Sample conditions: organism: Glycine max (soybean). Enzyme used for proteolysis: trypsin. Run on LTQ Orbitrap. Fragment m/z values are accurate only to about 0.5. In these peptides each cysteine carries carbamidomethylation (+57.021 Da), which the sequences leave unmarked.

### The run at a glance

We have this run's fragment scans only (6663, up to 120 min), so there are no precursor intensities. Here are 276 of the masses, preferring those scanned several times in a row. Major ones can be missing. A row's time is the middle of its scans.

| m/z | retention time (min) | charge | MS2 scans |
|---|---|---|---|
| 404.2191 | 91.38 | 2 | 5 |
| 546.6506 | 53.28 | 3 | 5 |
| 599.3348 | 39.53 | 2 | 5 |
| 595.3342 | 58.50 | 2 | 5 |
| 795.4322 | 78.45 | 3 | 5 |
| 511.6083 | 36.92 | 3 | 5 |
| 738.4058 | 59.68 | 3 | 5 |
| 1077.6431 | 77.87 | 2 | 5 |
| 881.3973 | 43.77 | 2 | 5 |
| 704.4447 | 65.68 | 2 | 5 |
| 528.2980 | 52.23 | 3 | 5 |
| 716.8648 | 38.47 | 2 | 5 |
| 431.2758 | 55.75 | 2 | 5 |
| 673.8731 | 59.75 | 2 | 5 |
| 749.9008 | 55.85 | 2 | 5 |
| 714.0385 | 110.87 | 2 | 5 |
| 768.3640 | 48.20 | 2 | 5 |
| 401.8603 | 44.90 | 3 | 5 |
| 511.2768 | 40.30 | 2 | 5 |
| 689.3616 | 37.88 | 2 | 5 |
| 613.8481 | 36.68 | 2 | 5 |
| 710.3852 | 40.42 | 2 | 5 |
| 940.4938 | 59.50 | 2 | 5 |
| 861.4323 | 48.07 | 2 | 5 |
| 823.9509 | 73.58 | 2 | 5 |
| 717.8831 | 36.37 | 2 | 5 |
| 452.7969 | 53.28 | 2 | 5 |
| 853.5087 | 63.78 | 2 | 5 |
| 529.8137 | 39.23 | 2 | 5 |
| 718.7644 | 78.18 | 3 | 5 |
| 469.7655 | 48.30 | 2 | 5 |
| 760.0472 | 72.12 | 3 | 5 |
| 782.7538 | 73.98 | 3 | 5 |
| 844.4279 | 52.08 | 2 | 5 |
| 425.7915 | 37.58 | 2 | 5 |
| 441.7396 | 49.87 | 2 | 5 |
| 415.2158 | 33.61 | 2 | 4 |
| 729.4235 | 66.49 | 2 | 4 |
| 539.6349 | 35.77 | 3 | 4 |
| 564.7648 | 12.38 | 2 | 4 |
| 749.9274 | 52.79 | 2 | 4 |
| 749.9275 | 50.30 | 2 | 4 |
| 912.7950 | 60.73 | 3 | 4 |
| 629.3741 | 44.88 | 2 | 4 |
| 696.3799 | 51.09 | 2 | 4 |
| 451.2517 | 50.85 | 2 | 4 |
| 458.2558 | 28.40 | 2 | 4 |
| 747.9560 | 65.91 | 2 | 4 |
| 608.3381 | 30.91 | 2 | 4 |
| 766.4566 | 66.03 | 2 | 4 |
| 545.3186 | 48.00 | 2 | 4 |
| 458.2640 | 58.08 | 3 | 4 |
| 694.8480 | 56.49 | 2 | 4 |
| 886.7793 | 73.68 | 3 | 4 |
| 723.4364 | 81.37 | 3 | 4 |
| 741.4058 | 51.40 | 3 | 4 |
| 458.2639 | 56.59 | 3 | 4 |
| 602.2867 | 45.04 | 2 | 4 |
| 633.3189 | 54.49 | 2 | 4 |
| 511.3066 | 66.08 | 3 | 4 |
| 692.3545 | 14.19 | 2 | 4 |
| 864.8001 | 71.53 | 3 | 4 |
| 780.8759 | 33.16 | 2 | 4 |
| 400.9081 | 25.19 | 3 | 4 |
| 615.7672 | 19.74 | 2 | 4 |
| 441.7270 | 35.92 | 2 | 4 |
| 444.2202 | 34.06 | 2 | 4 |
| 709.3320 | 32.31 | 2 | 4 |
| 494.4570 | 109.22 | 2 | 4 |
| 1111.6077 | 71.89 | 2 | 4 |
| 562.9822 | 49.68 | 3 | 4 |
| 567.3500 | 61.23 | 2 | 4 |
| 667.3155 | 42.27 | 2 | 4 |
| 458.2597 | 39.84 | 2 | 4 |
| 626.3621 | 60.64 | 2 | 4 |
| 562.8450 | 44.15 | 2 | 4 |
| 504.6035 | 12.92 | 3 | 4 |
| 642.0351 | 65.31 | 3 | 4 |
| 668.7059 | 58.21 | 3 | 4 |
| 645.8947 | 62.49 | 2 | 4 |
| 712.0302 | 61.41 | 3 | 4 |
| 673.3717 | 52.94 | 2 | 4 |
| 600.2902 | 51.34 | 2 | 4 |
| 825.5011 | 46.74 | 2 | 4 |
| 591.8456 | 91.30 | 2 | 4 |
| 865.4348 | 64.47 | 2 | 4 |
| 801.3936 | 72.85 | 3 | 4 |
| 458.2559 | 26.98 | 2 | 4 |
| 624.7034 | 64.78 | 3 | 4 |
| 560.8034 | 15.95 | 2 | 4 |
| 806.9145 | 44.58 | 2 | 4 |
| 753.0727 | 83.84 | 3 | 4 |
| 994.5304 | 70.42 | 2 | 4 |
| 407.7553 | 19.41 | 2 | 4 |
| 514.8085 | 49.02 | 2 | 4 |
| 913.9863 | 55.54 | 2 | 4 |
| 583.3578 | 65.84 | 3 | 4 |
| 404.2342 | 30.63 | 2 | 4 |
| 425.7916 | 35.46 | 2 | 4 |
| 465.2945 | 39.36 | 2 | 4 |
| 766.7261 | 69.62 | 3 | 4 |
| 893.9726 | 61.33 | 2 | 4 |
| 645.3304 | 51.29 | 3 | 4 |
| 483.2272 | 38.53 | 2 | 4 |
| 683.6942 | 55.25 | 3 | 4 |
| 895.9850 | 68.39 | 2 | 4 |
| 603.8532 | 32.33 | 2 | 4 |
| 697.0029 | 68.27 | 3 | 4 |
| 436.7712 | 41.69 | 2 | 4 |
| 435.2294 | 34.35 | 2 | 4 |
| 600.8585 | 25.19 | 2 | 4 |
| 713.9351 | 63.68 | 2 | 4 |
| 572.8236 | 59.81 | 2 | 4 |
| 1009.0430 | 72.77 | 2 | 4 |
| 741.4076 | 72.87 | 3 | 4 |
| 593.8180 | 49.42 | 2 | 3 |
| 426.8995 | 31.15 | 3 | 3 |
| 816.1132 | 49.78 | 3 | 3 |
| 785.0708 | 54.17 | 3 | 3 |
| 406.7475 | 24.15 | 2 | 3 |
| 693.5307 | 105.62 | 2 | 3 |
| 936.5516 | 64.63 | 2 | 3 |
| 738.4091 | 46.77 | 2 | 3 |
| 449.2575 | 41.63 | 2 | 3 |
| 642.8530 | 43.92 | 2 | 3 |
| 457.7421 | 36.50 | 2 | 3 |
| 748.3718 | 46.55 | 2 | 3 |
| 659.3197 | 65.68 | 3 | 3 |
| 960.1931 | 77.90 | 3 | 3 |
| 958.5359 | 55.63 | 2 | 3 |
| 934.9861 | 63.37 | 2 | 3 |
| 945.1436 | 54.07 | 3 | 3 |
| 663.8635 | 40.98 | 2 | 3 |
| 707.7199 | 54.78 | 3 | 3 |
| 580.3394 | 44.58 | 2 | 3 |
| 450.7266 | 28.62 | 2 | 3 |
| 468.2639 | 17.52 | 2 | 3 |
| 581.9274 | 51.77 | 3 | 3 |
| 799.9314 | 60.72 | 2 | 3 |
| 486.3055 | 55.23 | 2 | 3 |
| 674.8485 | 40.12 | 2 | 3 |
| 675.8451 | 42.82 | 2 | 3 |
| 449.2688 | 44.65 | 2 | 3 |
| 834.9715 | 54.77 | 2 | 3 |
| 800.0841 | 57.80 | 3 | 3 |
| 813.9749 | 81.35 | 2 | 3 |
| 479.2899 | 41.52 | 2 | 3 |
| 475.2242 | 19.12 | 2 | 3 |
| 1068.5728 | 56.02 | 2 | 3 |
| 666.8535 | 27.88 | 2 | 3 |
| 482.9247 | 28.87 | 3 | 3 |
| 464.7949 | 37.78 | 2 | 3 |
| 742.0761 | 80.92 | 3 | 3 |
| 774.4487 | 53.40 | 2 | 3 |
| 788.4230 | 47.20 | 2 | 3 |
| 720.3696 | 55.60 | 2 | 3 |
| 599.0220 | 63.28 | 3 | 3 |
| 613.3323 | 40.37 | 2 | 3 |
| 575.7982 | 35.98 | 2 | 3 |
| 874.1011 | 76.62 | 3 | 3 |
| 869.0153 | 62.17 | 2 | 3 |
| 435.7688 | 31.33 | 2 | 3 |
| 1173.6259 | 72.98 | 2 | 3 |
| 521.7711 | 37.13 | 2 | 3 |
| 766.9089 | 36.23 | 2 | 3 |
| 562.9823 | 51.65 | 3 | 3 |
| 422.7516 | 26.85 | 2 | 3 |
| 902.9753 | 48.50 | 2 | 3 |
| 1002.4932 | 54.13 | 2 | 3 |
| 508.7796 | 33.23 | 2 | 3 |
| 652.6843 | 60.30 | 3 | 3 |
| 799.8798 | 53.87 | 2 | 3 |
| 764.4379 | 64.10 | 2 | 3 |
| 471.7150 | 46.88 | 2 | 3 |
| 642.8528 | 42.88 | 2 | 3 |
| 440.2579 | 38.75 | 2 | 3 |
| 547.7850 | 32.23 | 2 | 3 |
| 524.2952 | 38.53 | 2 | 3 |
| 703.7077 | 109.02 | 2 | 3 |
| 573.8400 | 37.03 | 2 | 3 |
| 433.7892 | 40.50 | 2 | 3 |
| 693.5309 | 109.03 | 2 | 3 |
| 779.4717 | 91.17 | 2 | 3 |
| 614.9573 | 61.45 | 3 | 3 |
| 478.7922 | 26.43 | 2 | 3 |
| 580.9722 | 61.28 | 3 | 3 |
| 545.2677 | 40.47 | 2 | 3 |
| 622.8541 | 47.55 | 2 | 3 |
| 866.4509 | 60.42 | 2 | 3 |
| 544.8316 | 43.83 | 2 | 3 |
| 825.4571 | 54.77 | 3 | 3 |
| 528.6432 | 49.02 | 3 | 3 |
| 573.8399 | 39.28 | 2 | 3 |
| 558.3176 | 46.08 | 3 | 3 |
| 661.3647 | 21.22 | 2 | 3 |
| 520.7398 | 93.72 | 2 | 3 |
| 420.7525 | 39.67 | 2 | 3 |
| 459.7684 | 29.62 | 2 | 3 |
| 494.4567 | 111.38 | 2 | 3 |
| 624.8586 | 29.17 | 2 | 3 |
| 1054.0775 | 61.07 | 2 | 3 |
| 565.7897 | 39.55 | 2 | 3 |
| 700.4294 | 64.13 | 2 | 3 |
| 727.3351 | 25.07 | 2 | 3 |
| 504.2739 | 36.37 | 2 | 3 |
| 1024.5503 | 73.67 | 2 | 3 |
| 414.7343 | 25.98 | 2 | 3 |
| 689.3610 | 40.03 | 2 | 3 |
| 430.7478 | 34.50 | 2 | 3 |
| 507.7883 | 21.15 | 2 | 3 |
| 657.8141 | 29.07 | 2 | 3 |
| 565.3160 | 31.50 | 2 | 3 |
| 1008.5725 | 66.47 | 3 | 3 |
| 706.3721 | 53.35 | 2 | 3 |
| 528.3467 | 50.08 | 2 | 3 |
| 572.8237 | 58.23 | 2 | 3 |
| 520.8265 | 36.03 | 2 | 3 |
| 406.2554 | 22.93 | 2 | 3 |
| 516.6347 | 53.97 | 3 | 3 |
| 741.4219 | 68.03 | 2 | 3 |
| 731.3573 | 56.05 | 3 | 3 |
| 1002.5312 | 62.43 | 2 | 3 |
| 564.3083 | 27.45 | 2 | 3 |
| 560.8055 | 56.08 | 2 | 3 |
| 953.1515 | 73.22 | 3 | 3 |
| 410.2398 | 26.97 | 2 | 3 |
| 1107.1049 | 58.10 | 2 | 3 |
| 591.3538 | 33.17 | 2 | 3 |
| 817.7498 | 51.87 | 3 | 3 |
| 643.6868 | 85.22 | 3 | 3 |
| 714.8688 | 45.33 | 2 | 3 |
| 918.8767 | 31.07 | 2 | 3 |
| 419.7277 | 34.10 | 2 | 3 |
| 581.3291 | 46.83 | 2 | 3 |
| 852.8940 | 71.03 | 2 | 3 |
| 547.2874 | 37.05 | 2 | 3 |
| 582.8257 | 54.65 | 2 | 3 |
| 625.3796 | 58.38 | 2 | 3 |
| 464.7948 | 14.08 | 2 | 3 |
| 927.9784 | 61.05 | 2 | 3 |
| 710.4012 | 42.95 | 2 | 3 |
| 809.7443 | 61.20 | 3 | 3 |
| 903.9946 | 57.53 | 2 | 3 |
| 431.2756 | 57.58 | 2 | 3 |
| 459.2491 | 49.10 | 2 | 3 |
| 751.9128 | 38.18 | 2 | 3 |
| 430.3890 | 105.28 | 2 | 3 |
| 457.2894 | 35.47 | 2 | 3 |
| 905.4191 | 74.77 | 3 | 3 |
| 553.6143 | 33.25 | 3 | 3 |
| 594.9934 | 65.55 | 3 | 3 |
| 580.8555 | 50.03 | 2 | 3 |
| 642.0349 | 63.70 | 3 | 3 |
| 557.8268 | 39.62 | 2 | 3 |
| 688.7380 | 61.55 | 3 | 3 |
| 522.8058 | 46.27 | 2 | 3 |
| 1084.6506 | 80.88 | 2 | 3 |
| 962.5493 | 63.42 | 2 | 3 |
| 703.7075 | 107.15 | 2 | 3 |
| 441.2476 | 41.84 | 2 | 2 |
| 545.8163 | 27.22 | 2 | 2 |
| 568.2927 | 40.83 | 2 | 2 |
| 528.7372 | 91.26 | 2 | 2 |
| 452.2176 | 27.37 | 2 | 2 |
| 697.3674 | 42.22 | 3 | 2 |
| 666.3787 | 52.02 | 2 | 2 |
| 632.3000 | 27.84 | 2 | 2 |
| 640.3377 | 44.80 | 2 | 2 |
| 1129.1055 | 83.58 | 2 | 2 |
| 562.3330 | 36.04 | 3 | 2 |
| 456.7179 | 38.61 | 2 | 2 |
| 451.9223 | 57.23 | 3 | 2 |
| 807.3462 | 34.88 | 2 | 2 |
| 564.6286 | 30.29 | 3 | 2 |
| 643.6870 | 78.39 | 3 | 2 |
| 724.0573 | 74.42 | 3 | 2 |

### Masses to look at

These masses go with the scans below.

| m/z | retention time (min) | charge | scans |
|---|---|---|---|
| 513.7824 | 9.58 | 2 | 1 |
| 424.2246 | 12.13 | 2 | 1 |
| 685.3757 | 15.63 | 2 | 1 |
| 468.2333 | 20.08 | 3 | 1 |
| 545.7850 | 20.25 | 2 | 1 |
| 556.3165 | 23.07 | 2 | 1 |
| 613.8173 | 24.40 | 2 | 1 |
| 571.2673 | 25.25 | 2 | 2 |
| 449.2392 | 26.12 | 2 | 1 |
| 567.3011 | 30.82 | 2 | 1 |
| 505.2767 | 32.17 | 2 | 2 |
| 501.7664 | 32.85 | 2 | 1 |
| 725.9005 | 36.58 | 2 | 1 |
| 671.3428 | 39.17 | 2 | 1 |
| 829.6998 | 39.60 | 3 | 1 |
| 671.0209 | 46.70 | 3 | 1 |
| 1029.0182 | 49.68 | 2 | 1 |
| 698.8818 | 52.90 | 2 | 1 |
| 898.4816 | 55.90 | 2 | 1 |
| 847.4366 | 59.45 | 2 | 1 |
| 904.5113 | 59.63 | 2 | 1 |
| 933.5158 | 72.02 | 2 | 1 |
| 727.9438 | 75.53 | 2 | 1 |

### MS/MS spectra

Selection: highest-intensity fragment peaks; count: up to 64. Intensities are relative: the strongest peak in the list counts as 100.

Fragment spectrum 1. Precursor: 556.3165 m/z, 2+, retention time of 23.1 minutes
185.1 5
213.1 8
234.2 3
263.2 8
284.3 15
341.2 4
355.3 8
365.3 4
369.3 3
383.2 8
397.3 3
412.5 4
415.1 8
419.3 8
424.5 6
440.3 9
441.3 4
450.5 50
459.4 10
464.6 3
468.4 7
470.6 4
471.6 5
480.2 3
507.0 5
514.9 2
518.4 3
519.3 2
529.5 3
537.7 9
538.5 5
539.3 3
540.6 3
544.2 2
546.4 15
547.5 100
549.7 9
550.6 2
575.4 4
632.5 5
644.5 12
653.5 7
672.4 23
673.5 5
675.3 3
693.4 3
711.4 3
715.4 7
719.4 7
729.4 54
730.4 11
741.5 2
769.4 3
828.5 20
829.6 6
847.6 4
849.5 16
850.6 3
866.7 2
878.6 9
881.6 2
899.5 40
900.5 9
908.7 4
What each peak is:
234.2,y2
518.4,y4
575.4,y5
672.4,y6
729.4,y7
828.5,y8
899.5,y9
450.5,y9++
213.1,b2
284.3,b3
383.2,b4
440.3,b5
741.5,b8
878.6,b9
711.4,y7-H2O
881.6,y9-H2O
355.3,a4
547.5,p-H2O++
441.3,b5 isotope
673.5,y6 isotope
730.4,y7 isotope
829.6,y8 isotope
900.5,y9 isotope
Top candidate: VIAVGPGFHSK - confident, 99%

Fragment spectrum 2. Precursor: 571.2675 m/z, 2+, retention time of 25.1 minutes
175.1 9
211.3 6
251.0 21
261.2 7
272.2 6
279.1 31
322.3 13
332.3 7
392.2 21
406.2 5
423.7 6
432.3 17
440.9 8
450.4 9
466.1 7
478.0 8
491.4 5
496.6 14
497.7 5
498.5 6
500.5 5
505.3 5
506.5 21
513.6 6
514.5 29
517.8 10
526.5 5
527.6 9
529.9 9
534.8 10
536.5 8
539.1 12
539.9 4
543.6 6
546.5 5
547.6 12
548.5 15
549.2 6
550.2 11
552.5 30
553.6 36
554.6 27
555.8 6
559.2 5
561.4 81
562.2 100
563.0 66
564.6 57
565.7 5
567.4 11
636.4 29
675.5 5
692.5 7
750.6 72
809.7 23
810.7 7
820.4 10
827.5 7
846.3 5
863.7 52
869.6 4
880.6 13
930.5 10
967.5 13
What each peak is:
175.1,y1
322.3,y2
450.4,y3
636.4,y5
750.6,y6
863.7,y7
279.1,b2
392.2,b3
506.5,b4
692.5,b6
820.4,b7
967.5,b8
261.2,b2-H2O
251.0,a2
432.3,y3-H2O or y7++
562.2,p-H2O++
Top candidate: DYINGEQFR - confident, 99%

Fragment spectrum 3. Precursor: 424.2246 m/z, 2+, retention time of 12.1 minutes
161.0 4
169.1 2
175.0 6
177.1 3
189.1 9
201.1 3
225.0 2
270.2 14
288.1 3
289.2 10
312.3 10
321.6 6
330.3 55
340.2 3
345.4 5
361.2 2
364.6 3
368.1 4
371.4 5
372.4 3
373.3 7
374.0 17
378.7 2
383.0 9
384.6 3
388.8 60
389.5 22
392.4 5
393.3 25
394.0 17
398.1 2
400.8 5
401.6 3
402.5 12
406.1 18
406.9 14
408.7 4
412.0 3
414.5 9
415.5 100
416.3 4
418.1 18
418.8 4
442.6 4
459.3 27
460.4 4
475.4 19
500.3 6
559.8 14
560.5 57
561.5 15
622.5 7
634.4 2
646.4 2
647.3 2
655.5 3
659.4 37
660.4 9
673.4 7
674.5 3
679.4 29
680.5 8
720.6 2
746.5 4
What each peak is:
175.0,y1
312.3,y2
459.3,y3
560.5,y4
659.4,y5
330.3,y5++
746.5,y6
374.0,y6++
189.1,b2
288.1,b3
389.5,b4
673.4,b6
270.2,b3-H2O
415.5,p-H2O++
460.4,y3 isotope
561.5,y4 isotope
660.4,y5 isotope
674.5,b6 isotope
Top candidate: TSVTFHR - confident, 99%

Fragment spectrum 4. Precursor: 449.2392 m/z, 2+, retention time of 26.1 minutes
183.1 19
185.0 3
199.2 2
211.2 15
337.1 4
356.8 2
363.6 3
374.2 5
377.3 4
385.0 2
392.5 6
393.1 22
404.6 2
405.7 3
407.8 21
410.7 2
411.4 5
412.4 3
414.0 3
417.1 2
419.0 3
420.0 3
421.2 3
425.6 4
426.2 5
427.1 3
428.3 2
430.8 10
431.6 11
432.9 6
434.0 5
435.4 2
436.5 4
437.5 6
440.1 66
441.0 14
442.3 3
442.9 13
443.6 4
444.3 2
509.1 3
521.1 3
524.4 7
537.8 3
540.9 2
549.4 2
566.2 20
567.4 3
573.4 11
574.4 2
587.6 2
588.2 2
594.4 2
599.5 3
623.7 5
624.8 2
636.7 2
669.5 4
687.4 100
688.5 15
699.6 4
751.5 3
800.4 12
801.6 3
What each peak is:
377.3,y3
524.4,y4
687.4,y5
800.4,y6
211.2,b2
374.2,b3
751.5,b6
183.1,a2
440.1,p-H2O++
688.5,y5 isotope
801.6,y6 isotope
Top candidate: PLYFTEK - fairly confident, 95%

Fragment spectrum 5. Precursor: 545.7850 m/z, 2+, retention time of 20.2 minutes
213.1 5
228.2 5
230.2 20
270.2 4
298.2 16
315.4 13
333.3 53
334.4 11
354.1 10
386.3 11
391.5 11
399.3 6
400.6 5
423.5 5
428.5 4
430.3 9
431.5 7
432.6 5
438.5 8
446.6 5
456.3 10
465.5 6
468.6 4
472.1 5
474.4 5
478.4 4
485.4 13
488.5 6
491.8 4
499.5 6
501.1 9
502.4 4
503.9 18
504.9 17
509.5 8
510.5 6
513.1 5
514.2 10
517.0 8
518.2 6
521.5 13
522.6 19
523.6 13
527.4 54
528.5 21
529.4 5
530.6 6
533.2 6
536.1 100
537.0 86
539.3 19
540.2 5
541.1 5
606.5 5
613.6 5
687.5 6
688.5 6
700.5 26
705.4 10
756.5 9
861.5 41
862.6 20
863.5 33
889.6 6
What each peak is:
230.2,y2
386.3,y3
485.4,y4
700.5,y6
863.5,y7
228.2,b2
478.4,b4
606.5,b5
705.4,b6
861.5,b7
687.5,b6-H2O
862.6,b7 isotope
Top candidate: NLYSQVRPN - confident, 99%

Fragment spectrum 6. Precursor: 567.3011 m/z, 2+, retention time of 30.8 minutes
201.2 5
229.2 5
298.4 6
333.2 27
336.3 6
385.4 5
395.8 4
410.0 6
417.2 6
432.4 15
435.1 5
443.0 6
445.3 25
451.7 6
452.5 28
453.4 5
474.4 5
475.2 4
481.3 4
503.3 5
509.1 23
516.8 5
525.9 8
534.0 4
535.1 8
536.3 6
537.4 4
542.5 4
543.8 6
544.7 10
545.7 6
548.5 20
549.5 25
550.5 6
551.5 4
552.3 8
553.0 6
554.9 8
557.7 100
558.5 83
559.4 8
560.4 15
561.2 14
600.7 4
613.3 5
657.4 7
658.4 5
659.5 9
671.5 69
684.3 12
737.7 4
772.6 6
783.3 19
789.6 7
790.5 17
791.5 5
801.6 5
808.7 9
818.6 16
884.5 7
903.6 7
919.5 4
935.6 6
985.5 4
What each peak is:
333.2,y3
432.4,y4
671.5,y7
818.6,y8
560.4,b5
229.2,y2-NH3
298.4,b3-H2O
445.3,b4-H2O
542.5,b5-H2O
613.3,b6-H2O
684.3,b7-H2O
783.3,b8-H2O
Top candidate: ESVFPAAVSAR - confident, 99%

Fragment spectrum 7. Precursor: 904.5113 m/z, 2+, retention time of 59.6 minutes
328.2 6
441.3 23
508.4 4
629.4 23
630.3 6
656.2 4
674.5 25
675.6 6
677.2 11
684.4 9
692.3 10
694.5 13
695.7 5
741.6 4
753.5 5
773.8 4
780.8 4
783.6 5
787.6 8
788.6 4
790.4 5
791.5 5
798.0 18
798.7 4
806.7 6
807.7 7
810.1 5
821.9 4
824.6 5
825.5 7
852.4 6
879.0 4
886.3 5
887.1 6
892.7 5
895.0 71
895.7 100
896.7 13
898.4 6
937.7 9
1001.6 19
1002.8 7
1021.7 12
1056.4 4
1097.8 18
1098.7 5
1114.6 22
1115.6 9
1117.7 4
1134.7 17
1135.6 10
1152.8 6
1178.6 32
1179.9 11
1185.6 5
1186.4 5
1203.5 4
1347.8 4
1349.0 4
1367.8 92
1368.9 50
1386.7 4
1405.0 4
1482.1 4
What each peak is:
674.5,y6
787.6,y7
1001.6,y9
1114.6,y10
1367.8,y13
684.4,y13++
798.0,y15++
328.2,b3
441.3,b4
694.5,b7
807.7,b8
1021.7,b10
1134.7,b11
1097.8,y10-NH3
677.2,b7-NH3
790.4,b8-NH3
1117.7,b11-NH3
895.7,p-H2O++
675.6,y6 isotope
695.7,b7 isotope
788.6,y7 isotope
1098.7,y10-NH3 isotope
1115.6,y10 isotope
1135.6,b11 isotope
1368.9,y13 isotope
Top candidate: NVNLPGVIVDLPTLTDK - fairly confident, 90%

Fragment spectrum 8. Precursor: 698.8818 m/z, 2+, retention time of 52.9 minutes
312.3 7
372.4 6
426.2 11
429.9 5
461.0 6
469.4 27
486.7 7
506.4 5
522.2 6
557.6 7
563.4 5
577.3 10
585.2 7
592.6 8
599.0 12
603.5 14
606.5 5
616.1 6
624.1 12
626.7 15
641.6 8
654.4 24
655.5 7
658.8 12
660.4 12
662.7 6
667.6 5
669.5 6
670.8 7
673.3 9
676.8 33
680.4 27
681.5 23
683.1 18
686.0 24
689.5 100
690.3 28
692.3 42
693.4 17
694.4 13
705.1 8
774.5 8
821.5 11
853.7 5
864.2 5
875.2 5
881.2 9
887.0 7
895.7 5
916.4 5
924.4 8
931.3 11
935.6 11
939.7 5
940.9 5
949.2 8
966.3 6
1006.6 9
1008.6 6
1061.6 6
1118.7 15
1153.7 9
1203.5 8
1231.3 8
What each peak is: none made
Top candidate: no confident match

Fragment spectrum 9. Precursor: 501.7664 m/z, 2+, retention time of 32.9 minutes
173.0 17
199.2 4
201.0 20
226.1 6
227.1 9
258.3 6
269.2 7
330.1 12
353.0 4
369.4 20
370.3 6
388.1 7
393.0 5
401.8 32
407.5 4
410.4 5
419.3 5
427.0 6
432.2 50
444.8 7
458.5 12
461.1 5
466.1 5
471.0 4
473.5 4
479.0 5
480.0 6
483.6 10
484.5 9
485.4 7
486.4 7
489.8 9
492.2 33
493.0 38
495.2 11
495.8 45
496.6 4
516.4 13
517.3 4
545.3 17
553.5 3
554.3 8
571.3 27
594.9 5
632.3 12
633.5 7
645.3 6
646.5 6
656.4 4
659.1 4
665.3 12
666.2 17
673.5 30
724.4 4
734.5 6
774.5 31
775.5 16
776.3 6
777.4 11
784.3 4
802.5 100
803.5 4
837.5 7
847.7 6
What each peak is:
269.2,y2
432.2,y3
545.3,y4
673.5,y5
802.5,y6
401.8,y6++
201.0,b2
330.1,b3
571.3,b5
734.5,b6
656.4,y5-NH3
784.3,y6-H2O
554.3,b5-NH3
173.0,a2
458.5,y7++ or b4
493.0,p-H2O++
803.5,y6 isotope
Top candidate: SLEQIYLH - confident, 99%

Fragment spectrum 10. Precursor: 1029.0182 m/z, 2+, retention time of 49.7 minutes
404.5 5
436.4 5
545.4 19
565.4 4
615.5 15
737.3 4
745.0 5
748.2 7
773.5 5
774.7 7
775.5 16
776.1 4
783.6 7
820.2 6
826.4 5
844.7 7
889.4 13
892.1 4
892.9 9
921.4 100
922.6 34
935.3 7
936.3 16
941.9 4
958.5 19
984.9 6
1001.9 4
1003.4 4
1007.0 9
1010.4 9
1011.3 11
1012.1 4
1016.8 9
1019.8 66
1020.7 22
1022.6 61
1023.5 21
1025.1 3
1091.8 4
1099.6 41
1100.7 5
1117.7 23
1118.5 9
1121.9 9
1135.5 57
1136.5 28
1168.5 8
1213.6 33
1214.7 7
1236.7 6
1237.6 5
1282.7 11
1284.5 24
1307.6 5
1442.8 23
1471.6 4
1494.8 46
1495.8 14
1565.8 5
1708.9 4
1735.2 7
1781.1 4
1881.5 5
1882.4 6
What each peak is:
615.5,y5
775.5,y6
889.4,y7
1099.6,y9
1213.6,y10
1284.5,y11
1494.8,y13
748.2,y13++
1565.8,y14
783.6,y14++
892.9,y16++
936.3,y17++
773.5,b8
844.7,b9
958.5,b10
1282.7,b13
1442.8,b14
545.4,b6-H2O
826.4,b9-H2O
1708.9,b16-NH3
1019.8,p-H2O++
1100.7,y9 isotope
1214.7,y10 isotope
1495.8,y13 isotope
Top candidate: SVSAFAPIANPINCPWGQK - confident, 99%

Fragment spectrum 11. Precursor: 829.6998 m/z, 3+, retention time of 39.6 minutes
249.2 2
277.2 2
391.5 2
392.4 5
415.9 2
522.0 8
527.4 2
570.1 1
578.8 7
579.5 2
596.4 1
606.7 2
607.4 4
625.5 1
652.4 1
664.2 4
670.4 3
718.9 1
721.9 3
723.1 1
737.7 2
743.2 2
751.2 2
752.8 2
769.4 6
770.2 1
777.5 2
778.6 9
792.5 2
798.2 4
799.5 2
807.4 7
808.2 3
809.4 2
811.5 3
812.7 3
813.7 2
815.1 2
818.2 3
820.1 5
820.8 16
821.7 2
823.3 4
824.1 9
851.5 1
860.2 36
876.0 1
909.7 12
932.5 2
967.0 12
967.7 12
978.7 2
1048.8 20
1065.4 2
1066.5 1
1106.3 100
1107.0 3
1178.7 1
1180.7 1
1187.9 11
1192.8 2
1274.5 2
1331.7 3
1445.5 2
What each peak is:
522.0,y9++
578.8,y10++
607.4,y11++
664.2,y12++
778.6,y14++
860.2,y15++
909.7,y16++
967.0,y17++
1048.8,y18++
1106.3,y19++
1187.9,y20++
392.4,b3
670.4,b5
769.4,b6
932.5,b7
1331.7,b11
1445.5,b12
820.8,b14-H2O++
824.1,p-H2O+++
770.2,b6 isotope
Top candidate: IYDYDVYNDLGNPDHGENFAR - confident, 99%

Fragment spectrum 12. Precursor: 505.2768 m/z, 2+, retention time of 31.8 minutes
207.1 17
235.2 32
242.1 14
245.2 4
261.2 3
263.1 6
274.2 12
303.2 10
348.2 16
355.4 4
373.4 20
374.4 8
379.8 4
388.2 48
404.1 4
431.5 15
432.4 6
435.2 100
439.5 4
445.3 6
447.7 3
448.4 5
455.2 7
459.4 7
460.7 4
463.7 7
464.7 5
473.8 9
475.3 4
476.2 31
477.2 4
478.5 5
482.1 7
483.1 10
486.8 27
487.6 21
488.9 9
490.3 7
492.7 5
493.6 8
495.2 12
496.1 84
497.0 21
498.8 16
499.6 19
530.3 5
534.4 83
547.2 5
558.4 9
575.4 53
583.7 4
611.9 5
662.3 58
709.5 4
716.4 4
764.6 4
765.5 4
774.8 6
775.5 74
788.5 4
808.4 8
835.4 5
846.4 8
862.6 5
What each peak is:
435.2,y3
534.4,y4
662.3,y5
775.5,y6
388.2,y6++
235.2,b2
348.2,b3
476.2,b4
575.4,b5
835.4,b7
558.4,b5-NH3
207.1,a2
496.1,p-H2O++
477.2,b4 isotope
Top candidate: YALQVPYR - confident, 99%

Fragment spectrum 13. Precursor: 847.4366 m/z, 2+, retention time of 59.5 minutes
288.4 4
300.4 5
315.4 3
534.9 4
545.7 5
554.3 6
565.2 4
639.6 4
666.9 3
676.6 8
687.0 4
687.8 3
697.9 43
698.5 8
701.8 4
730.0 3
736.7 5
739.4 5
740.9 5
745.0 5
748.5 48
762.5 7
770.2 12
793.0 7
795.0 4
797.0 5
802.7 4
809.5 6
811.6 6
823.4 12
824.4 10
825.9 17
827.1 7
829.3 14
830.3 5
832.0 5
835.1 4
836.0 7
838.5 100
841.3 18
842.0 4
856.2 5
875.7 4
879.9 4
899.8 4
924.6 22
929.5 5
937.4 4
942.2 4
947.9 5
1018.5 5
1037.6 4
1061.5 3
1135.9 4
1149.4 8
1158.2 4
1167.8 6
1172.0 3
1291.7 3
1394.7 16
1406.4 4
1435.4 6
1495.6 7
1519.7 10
What each peak is:
823.4,y6
924.6,y7
1037.6,y8
1394.7,y11
697.9,y11++
1495.6,y12
748.5,y12++
770.2,b7
1018.5,b9
1149.4,b10
1519.7,b13
838.5,p-H2O++
Top candidate: VVTPEMLTFMQELR - confident, 99%

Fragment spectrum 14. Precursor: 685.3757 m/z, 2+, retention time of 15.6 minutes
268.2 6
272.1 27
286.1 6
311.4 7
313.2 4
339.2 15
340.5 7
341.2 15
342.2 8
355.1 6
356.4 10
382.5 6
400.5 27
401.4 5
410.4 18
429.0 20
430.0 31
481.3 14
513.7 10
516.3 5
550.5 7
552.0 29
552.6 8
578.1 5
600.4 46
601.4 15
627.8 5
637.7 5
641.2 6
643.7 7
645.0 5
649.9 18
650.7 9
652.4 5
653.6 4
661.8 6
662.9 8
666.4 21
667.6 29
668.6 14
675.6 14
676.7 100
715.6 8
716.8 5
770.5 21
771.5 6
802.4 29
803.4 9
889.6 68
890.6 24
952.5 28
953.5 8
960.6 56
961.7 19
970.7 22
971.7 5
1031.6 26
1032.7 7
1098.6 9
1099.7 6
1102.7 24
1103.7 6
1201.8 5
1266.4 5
What each peak is:
272.1,y2
400.5,y3
600.4,y5
715.6,y6
802.4,y7
889.6,y8
960.6,y9
1031.6,y10
516.3,y10++
1102.7,y11
552.0,y11++
1201.8,y12
649.9,y13++
268.2,b3
339.2,b4
410.4,b5
481.3,b6
770.5,b9
970.7,b11
1098.6,b12
550.5,b7-H2O
952.5,b11-H2O
311.4,a4
676.7,p-H2O++
401.4,y3 isotope
601.4,y5 isotope
771.5,b9 isotope
803.4,y7 isotope
890.6,y8 isotope
953.5,b11-H2O isotope
961.7,y9 isotope
971.7,b11 isotope
1032.7,y10 isotope
1099.7,b12 isotope
1103.7,y11 isotope
Top candidate: APVAAASSDSIKPR - confident, 99%

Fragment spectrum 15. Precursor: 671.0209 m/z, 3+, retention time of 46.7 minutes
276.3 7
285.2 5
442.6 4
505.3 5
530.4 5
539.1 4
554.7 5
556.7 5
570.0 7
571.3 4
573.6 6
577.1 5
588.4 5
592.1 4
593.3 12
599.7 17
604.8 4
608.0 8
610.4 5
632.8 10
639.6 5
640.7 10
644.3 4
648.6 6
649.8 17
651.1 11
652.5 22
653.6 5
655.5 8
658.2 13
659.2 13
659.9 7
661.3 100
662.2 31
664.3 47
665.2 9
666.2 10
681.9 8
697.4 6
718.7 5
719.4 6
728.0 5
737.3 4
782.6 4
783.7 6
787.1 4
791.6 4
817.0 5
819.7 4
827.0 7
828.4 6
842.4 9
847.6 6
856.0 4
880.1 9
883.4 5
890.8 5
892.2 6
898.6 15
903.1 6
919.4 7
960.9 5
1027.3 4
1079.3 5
What each peak is: none made
Top candidate: unassigned

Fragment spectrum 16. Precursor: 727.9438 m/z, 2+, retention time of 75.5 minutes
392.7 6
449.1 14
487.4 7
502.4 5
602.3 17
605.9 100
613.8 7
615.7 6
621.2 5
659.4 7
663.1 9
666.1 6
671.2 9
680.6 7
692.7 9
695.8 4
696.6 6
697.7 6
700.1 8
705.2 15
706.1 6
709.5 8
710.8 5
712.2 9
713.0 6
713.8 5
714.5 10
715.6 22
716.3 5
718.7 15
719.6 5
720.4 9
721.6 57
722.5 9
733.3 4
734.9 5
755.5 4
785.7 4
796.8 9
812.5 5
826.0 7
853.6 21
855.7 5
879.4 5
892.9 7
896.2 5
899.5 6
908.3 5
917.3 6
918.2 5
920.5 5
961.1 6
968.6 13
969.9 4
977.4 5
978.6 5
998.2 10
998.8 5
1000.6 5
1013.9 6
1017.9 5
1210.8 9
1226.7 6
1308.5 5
What each peak is:
487.4,y4
853.6,y8
1000.6,y9
1210.8,y11
605.9,y11++
602.3,b5
659.4,b6
968.6,b9
Top candidate: MLPLFGPLVQLVK - confident, 99%

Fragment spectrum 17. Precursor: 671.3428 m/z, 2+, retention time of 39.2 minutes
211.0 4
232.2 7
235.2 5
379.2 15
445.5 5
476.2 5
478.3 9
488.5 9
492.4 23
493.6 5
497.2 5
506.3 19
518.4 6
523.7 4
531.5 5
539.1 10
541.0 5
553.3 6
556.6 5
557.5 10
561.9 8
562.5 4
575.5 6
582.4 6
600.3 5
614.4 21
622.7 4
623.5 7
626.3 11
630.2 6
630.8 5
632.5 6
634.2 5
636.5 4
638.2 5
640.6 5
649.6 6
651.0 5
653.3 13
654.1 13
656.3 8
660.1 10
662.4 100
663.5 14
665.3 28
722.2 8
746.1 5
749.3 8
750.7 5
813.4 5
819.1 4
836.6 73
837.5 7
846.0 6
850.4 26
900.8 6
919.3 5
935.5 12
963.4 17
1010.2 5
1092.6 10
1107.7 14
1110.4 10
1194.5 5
What each peak is:
232.2,y2
379.2,y3
492.4,y4
749.3,y7
836.6,y8
935.5,y9
1107.7,y11
235.2,b2
506.3,b5
850.4,b9
963.4,b10
1110.4,b11
1092.6,b11-H2O
478.3,a5
493.6,y4 isotope
837.5,y8 isotope
Top candidate: YAGDVSSGIIFGR - confident, 99%

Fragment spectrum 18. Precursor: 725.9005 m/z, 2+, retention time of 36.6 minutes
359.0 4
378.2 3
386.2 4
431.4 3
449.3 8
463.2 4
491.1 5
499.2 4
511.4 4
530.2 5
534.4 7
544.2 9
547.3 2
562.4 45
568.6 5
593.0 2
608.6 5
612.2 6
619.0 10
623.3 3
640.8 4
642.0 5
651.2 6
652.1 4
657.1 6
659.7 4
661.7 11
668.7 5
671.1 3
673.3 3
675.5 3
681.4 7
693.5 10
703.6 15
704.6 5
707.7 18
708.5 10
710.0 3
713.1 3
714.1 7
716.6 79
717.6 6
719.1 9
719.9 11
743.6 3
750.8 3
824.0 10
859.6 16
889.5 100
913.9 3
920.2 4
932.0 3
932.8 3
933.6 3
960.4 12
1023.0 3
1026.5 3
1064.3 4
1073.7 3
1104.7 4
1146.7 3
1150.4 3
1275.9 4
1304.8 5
What each peak is:
889.5,y8
960.4,y9
1073.7,y10
619.0,y11++
378.2,b3
562.4,b5
1104.7,b10
1304.8,b12
544.2,b5-H2O
534.4,a5
716.6,p-H2O++
Top candidate: ITYIAPPGQYSLK - tentative, 50%; ITYIAPPGQYSIK - tentative, 50%
The I/L forms fit the peaks equally well.

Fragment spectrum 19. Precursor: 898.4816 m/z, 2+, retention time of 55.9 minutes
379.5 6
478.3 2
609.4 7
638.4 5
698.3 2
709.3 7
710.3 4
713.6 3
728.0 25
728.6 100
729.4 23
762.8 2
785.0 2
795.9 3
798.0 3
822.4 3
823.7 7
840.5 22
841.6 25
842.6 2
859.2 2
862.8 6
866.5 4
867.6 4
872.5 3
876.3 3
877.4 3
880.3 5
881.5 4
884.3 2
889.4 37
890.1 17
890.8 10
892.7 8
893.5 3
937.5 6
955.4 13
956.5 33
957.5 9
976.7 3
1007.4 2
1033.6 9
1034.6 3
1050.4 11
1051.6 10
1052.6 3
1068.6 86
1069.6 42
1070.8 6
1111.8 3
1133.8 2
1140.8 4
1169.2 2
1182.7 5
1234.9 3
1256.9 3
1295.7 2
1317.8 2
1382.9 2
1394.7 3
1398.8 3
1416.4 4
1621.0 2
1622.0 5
What each peak is:
728.6,y6
841.6,y7
956.5,y8
1069.6,y9
1182.7,y10
1295.7,y11
840.5,b8
955.4,b9
1068.6,b10
1394.7,b13
1622.0,b15
709.3,b7-H2O
822.4,b8-H2O
937.5,b9-H2O
1050.4,b10-H2O
889.4,p-H2O++
710.3,b7-H2O isotope
729.4,y6 isotope
842.6,y7 isotope
957.5,y8 isotope
Top candidate: GSNIELLLDIPNDNLR - confident, 99%

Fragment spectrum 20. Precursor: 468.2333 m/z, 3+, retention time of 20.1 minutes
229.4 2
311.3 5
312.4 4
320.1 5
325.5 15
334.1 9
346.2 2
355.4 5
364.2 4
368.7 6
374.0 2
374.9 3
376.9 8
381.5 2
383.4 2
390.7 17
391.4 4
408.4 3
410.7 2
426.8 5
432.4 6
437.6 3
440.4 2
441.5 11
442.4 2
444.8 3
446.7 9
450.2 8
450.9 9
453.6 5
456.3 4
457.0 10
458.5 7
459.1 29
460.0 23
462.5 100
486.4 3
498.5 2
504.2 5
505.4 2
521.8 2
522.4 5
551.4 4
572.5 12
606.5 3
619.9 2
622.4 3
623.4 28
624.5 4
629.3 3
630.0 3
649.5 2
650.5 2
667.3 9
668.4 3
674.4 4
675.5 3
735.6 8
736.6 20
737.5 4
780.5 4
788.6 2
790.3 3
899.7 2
What each peak is:
408.4,y3
522.4,y4
623.4,y5
736.6,y6
450.2,y7++
667.3,b5
334.1,b5++
780.5,b6
390.7,b6++
325.5,b5-H2O++
441.5,b7++ or y7-H2O++
462.5,p-H2O+++
624.5,y5 isotope
668.4,b5 isotope
737.5,y6 isotope
Top candidate: HHQTYITNFNK - confident, 99%

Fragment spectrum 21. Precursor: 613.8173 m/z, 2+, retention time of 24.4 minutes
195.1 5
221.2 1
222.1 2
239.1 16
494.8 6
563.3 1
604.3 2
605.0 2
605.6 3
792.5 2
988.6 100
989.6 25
What each peak is:
988.6,y8
494.8,y8++
239.1,b2
221.2,b2-H2O
605.0,p-H2O++
989.6,y8 isotope
Top candidate: THPVNFLNER - fairly confident, 90%

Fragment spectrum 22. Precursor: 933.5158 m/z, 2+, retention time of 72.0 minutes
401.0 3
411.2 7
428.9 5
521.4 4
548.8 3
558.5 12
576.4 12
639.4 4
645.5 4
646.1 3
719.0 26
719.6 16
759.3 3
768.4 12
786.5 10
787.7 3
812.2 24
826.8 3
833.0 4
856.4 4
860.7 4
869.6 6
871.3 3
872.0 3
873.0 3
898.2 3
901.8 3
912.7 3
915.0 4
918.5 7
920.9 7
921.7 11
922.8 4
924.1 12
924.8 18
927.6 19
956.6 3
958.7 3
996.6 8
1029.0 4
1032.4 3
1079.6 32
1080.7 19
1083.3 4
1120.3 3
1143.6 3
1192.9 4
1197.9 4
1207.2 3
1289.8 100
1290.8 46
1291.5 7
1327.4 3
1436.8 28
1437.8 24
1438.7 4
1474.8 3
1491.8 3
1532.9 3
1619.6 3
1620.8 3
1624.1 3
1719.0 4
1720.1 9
What each peak is:
521.4,y4
869.6,y7
1079.6,y9
1289.8,y11
1436.8,y12
719.0,y12++
812.2,y14++
576.4,b5
786.5,b7
996.6,b9
1491.8,b13
1719.0,b15
411.2,b4-H2O
558.5,b5-H2O
768.4,b7-H2O
1474.8,b13-NH3
924.1,p-H2O++
787.7,b7 isotope
1080.7,y9 isotope
1290.8,y11 isotope
1437.8,y12 isotope
Top candidate: IESVFPLPISNFFQVK as its M+1 isotope - confident, 98%

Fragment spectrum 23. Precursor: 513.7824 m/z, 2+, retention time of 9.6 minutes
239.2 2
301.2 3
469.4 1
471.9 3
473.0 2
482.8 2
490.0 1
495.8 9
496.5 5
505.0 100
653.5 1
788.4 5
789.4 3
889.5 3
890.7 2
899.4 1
What each peak is:
788.4,y7
889.5,y8
239.2,b2
653.5,b6
505.0,p-H2O++
789.4,y7 isotope
890.7,y8 isotope
Top candidate: HTTEAIVQK - confident, 99%

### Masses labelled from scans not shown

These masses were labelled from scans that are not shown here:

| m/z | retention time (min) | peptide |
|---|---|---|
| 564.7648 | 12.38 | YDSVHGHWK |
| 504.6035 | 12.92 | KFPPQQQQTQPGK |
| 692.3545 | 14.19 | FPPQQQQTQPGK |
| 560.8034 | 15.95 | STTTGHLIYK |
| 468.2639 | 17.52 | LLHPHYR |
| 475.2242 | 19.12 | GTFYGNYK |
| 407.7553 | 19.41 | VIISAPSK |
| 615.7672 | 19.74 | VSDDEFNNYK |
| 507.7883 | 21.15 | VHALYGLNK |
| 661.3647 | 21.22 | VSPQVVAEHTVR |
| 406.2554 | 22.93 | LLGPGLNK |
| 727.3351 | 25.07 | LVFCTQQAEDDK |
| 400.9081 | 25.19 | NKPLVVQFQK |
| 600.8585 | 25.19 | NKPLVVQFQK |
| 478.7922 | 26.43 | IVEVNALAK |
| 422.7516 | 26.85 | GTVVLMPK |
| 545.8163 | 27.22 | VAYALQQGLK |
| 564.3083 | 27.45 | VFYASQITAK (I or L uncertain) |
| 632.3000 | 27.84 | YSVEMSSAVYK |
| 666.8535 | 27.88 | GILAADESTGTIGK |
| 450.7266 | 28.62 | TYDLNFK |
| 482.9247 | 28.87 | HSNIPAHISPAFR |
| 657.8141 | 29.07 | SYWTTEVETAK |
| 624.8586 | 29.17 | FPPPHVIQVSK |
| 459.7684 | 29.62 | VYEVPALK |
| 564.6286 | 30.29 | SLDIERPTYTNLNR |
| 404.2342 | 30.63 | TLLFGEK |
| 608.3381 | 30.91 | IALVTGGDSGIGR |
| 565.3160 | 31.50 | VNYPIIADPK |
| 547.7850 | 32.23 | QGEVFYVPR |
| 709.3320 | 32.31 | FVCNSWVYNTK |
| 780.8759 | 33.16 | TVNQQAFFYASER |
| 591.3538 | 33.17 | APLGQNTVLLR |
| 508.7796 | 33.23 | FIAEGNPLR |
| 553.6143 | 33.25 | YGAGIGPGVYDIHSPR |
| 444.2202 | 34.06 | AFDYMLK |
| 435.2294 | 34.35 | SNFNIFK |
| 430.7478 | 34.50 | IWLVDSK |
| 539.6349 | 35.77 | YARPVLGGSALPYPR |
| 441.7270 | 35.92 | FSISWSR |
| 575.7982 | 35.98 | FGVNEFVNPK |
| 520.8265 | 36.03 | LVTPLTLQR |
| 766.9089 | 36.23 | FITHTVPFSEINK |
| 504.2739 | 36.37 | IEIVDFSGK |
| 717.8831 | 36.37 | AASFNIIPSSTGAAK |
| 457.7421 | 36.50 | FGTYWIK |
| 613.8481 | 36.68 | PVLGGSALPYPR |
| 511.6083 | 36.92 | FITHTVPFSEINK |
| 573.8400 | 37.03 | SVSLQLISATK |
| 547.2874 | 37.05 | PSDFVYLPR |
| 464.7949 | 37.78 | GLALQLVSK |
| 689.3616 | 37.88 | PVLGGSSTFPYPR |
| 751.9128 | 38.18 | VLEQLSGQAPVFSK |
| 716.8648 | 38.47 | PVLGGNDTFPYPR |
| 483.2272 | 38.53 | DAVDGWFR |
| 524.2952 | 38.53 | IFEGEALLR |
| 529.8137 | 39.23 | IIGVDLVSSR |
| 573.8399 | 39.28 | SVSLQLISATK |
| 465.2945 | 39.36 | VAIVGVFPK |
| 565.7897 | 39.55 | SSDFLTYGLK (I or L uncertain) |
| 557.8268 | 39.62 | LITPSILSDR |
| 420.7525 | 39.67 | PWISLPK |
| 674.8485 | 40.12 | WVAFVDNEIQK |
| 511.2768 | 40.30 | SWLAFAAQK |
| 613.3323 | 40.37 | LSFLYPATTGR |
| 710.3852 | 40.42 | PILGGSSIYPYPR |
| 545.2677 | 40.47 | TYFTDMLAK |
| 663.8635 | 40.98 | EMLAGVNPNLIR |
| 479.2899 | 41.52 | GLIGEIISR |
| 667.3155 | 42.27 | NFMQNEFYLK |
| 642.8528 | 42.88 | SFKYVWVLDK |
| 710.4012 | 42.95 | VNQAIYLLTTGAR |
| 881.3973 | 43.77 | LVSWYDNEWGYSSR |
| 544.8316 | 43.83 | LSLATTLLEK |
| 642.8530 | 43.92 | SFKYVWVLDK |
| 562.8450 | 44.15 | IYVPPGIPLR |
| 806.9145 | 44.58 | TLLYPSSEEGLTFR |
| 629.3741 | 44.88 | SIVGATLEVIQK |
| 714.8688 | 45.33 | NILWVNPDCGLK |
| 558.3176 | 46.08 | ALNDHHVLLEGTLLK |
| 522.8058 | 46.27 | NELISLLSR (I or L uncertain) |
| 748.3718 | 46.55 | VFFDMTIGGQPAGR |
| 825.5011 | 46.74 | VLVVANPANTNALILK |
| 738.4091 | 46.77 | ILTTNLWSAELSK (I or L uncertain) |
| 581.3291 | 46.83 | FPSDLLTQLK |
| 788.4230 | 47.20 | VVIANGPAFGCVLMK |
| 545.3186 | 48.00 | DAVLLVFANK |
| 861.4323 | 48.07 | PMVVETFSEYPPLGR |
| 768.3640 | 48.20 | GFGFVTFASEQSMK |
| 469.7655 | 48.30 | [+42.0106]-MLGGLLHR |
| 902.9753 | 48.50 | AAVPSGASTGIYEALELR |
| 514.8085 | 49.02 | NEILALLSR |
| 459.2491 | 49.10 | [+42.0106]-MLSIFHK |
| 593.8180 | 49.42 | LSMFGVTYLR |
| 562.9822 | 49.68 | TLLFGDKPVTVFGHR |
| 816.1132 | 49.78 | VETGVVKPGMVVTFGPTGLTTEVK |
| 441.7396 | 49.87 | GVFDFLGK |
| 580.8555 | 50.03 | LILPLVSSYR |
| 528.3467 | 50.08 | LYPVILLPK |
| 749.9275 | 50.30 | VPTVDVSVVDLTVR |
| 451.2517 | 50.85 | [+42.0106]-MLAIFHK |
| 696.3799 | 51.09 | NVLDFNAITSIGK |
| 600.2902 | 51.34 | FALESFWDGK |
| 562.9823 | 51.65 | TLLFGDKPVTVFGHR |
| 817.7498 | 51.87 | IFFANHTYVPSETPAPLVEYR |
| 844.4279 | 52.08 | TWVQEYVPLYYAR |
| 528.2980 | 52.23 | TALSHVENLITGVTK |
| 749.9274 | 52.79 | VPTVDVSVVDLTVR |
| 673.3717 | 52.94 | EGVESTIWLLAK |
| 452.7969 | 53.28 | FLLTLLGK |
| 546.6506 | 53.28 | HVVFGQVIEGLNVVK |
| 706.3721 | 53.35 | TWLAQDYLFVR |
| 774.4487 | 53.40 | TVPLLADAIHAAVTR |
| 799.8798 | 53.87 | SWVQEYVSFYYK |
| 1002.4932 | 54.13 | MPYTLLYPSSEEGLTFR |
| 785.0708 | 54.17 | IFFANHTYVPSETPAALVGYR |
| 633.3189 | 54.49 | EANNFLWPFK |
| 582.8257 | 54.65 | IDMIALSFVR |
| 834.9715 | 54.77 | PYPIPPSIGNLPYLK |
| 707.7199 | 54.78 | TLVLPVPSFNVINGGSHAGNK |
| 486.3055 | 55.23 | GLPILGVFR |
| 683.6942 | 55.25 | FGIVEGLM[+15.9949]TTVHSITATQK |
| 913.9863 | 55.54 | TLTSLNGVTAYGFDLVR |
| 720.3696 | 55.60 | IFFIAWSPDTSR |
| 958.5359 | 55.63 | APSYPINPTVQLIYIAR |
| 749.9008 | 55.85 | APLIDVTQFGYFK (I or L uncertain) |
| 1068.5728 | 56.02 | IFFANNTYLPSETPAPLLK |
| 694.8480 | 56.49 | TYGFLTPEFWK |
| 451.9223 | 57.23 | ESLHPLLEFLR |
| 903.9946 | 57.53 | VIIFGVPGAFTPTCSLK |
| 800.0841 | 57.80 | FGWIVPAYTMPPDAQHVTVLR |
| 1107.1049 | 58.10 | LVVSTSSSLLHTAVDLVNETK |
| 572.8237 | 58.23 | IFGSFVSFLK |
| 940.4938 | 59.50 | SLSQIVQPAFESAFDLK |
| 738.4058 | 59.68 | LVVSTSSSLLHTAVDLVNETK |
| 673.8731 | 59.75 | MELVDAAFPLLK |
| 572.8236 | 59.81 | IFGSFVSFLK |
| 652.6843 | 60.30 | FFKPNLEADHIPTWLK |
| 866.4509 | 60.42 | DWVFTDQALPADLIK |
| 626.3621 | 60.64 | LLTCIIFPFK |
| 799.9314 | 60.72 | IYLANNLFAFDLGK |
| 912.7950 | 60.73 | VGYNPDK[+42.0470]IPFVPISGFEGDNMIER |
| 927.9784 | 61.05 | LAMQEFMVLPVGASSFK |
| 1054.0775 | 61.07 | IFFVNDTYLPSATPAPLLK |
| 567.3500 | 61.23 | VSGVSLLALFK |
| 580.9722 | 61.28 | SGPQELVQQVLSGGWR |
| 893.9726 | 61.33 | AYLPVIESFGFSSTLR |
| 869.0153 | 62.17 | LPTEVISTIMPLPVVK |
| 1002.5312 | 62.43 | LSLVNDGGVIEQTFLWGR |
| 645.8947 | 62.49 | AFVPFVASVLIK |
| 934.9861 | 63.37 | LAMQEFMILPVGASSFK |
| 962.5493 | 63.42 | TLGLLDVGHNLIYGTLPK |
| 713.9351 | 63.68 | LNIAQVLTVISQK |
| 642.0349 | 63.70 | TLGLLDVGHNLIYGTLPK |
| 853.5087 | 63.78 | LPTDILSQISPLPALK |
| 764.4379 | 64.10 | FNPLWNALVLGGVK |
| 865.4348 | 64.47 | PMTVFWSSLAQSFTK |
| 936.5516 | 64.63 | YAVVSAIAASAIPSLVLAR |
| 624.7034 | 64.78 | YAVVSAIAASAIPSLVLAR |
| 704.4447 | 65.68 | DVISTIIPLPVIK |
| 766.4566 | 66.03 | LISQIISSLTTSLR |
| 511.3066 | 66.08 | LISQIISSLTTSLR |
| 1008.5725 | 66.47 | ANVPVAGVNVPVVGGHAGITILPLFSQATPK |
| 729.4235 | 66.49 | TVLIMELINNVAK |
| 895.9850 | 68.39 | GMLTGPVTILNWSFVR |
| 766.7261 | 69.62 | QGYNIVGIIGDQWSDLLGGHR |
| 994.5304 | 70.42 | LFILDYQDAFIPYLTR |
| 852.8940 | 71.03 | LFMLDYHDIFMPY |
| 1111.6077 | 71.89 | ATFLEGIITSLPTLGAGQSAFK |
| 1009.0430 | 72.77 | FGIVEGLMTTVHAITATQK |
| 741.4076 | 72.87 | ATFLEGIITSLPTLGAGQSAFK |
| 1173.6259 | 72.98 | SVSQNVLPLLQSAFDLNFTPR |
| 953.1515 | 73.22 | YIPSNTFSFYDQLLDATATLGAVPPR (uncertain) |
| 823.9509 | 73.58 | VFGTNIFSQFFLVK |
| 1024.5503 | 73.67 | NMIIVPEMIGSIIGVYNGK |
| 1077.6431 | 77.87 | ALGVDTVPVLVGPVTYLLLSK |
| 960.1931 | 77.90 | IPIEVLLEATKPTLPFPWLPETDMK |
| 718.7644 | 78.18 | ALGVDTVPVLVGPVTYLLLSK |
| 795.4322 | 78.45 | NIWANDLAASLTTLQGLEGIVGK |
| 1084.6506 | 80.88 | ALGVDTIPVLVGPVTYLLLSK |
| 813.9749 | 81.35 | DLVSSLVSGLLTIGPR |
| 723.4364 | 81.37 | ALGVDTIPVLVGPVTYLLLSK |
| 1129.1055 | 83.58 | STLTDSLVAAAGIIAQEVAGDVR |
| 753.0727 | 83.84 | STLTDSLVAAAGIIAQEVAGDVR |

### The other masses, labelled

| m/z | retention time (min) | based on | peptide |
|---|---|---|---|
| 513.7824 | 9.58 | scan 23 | HTTEAIVQK |
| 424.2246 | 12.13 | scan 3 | TSVTFHR |
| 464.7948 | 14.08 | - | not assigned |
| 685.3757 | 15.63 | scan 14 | APVAAASSDSIKPR |
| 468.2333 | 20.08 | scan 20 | HHQTYITNFNK |
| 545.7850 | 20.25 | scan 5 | NLYSQVRPN |
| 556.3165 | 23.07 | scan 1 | VIAVGPGFHSK |
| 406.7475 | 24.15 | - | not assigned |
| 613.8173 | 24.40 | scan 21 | THPVNFLNER |
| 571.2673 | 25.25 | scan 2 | DYINGEQFR |
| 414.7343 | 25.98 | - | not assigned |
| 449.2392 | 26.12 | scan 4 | PLYFTEK |
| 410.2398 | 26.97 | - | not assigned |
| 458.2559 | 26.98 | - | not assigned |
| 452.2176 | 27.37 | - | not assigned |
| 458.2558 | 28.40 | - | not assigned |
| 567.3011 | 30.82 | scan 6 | ESVFPAAVSAR |
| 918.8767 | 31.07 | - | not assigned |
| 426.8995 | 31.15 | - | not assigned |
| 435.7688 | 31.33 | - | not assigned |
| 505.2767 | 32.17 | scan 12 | YALQVPYR |
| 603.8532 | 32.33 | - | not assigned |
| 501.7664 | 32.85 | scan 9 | SLEQIYLH |
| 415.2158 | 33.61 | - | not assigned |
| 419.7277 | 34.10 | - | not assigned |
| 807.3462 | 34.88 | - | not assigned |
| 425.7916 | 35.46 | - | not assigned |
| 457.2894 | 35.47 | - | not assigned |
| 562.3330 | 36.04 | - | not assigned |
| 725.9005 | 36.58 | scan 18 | ITYIAPPGQYSLK (I or L uncertain) |
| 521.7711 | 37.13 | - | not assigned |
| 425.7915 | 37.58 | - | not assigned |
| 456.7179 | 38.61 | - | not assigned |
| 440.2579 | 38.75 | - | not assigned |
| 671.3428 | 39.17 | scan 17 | YAGDVSSGIIFGR |
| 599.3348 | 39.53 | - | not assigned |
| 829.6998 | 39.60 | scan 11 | IYDYDVYNDLGNPDHGENFAR |
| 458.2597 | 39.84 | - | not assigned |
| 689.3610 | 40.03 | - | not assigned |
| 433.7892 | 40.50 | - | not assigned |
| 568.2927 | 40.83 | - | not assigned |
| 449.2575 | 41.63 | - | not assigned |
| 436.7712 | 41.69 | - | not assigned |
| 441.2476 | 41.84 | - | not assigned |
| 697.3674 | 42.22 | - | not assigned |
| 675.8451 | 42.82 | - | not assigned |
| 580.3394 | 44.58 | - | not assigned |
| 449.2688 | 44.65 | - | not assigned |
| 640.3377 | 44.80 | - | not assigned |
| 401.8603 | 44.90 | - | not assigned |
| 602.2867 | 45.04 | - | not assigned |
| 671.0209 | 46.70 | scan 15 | not assigned |
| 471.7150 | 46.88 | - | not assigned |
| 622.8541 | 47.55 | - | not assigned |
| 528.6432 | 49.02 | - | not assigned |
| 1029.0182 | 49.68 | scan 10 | SVSAFAPIANPINCPWGQK |
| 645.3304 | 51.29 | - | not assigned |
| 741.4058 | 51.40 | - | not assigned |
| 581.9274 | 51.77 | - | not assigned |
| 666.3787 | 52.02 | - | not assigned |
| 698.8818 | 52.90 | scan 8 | not assigned |
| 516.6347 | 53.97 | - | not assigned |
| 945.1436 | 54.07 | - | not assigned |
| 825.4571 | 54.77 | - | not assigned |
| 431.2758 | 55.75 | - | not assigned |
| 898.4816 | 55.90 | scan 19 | GSNIELLLDIPNDNLR |
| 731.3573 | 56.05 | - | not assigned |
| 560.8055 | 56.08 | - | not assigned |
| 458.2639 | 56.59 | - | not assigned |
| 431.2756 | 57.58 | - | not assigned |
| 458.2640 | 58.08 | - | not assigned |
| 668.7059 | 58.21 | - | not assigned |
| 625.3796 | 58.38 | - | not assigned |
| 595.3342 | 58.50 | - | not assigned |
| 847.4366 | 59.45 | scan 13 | VVTPEMLTFMQELR |
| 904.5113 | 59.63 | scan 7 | NVNLPGVIVDLPTLTDK |
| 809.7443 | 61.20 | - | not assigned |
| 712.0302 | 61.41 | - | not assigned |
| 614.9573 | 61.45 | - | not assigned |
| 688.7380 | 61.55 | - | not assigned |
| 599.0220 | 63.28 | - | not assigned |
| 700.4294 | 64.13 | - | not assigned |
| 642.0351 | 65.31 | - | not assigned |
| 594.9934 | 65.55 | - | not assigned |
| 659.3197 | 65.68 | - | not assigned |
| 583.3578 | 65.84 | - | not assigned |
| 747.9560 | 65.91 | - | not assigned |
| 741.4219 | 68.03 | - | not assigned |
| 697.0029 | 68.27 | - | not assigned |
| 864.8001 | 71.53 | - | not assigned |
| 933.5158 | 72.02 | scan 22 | IESVFPLPISNFFQVK as its M+1 isotope |
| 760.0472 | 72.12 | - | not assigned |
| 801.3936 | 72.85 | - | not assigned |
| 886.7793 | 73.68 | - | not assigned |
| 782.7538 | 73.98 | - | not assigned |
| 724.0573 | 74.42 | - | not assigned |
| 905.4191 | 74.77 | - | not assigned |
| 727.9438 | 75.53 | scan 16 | MLPLFGPLVQLVK |
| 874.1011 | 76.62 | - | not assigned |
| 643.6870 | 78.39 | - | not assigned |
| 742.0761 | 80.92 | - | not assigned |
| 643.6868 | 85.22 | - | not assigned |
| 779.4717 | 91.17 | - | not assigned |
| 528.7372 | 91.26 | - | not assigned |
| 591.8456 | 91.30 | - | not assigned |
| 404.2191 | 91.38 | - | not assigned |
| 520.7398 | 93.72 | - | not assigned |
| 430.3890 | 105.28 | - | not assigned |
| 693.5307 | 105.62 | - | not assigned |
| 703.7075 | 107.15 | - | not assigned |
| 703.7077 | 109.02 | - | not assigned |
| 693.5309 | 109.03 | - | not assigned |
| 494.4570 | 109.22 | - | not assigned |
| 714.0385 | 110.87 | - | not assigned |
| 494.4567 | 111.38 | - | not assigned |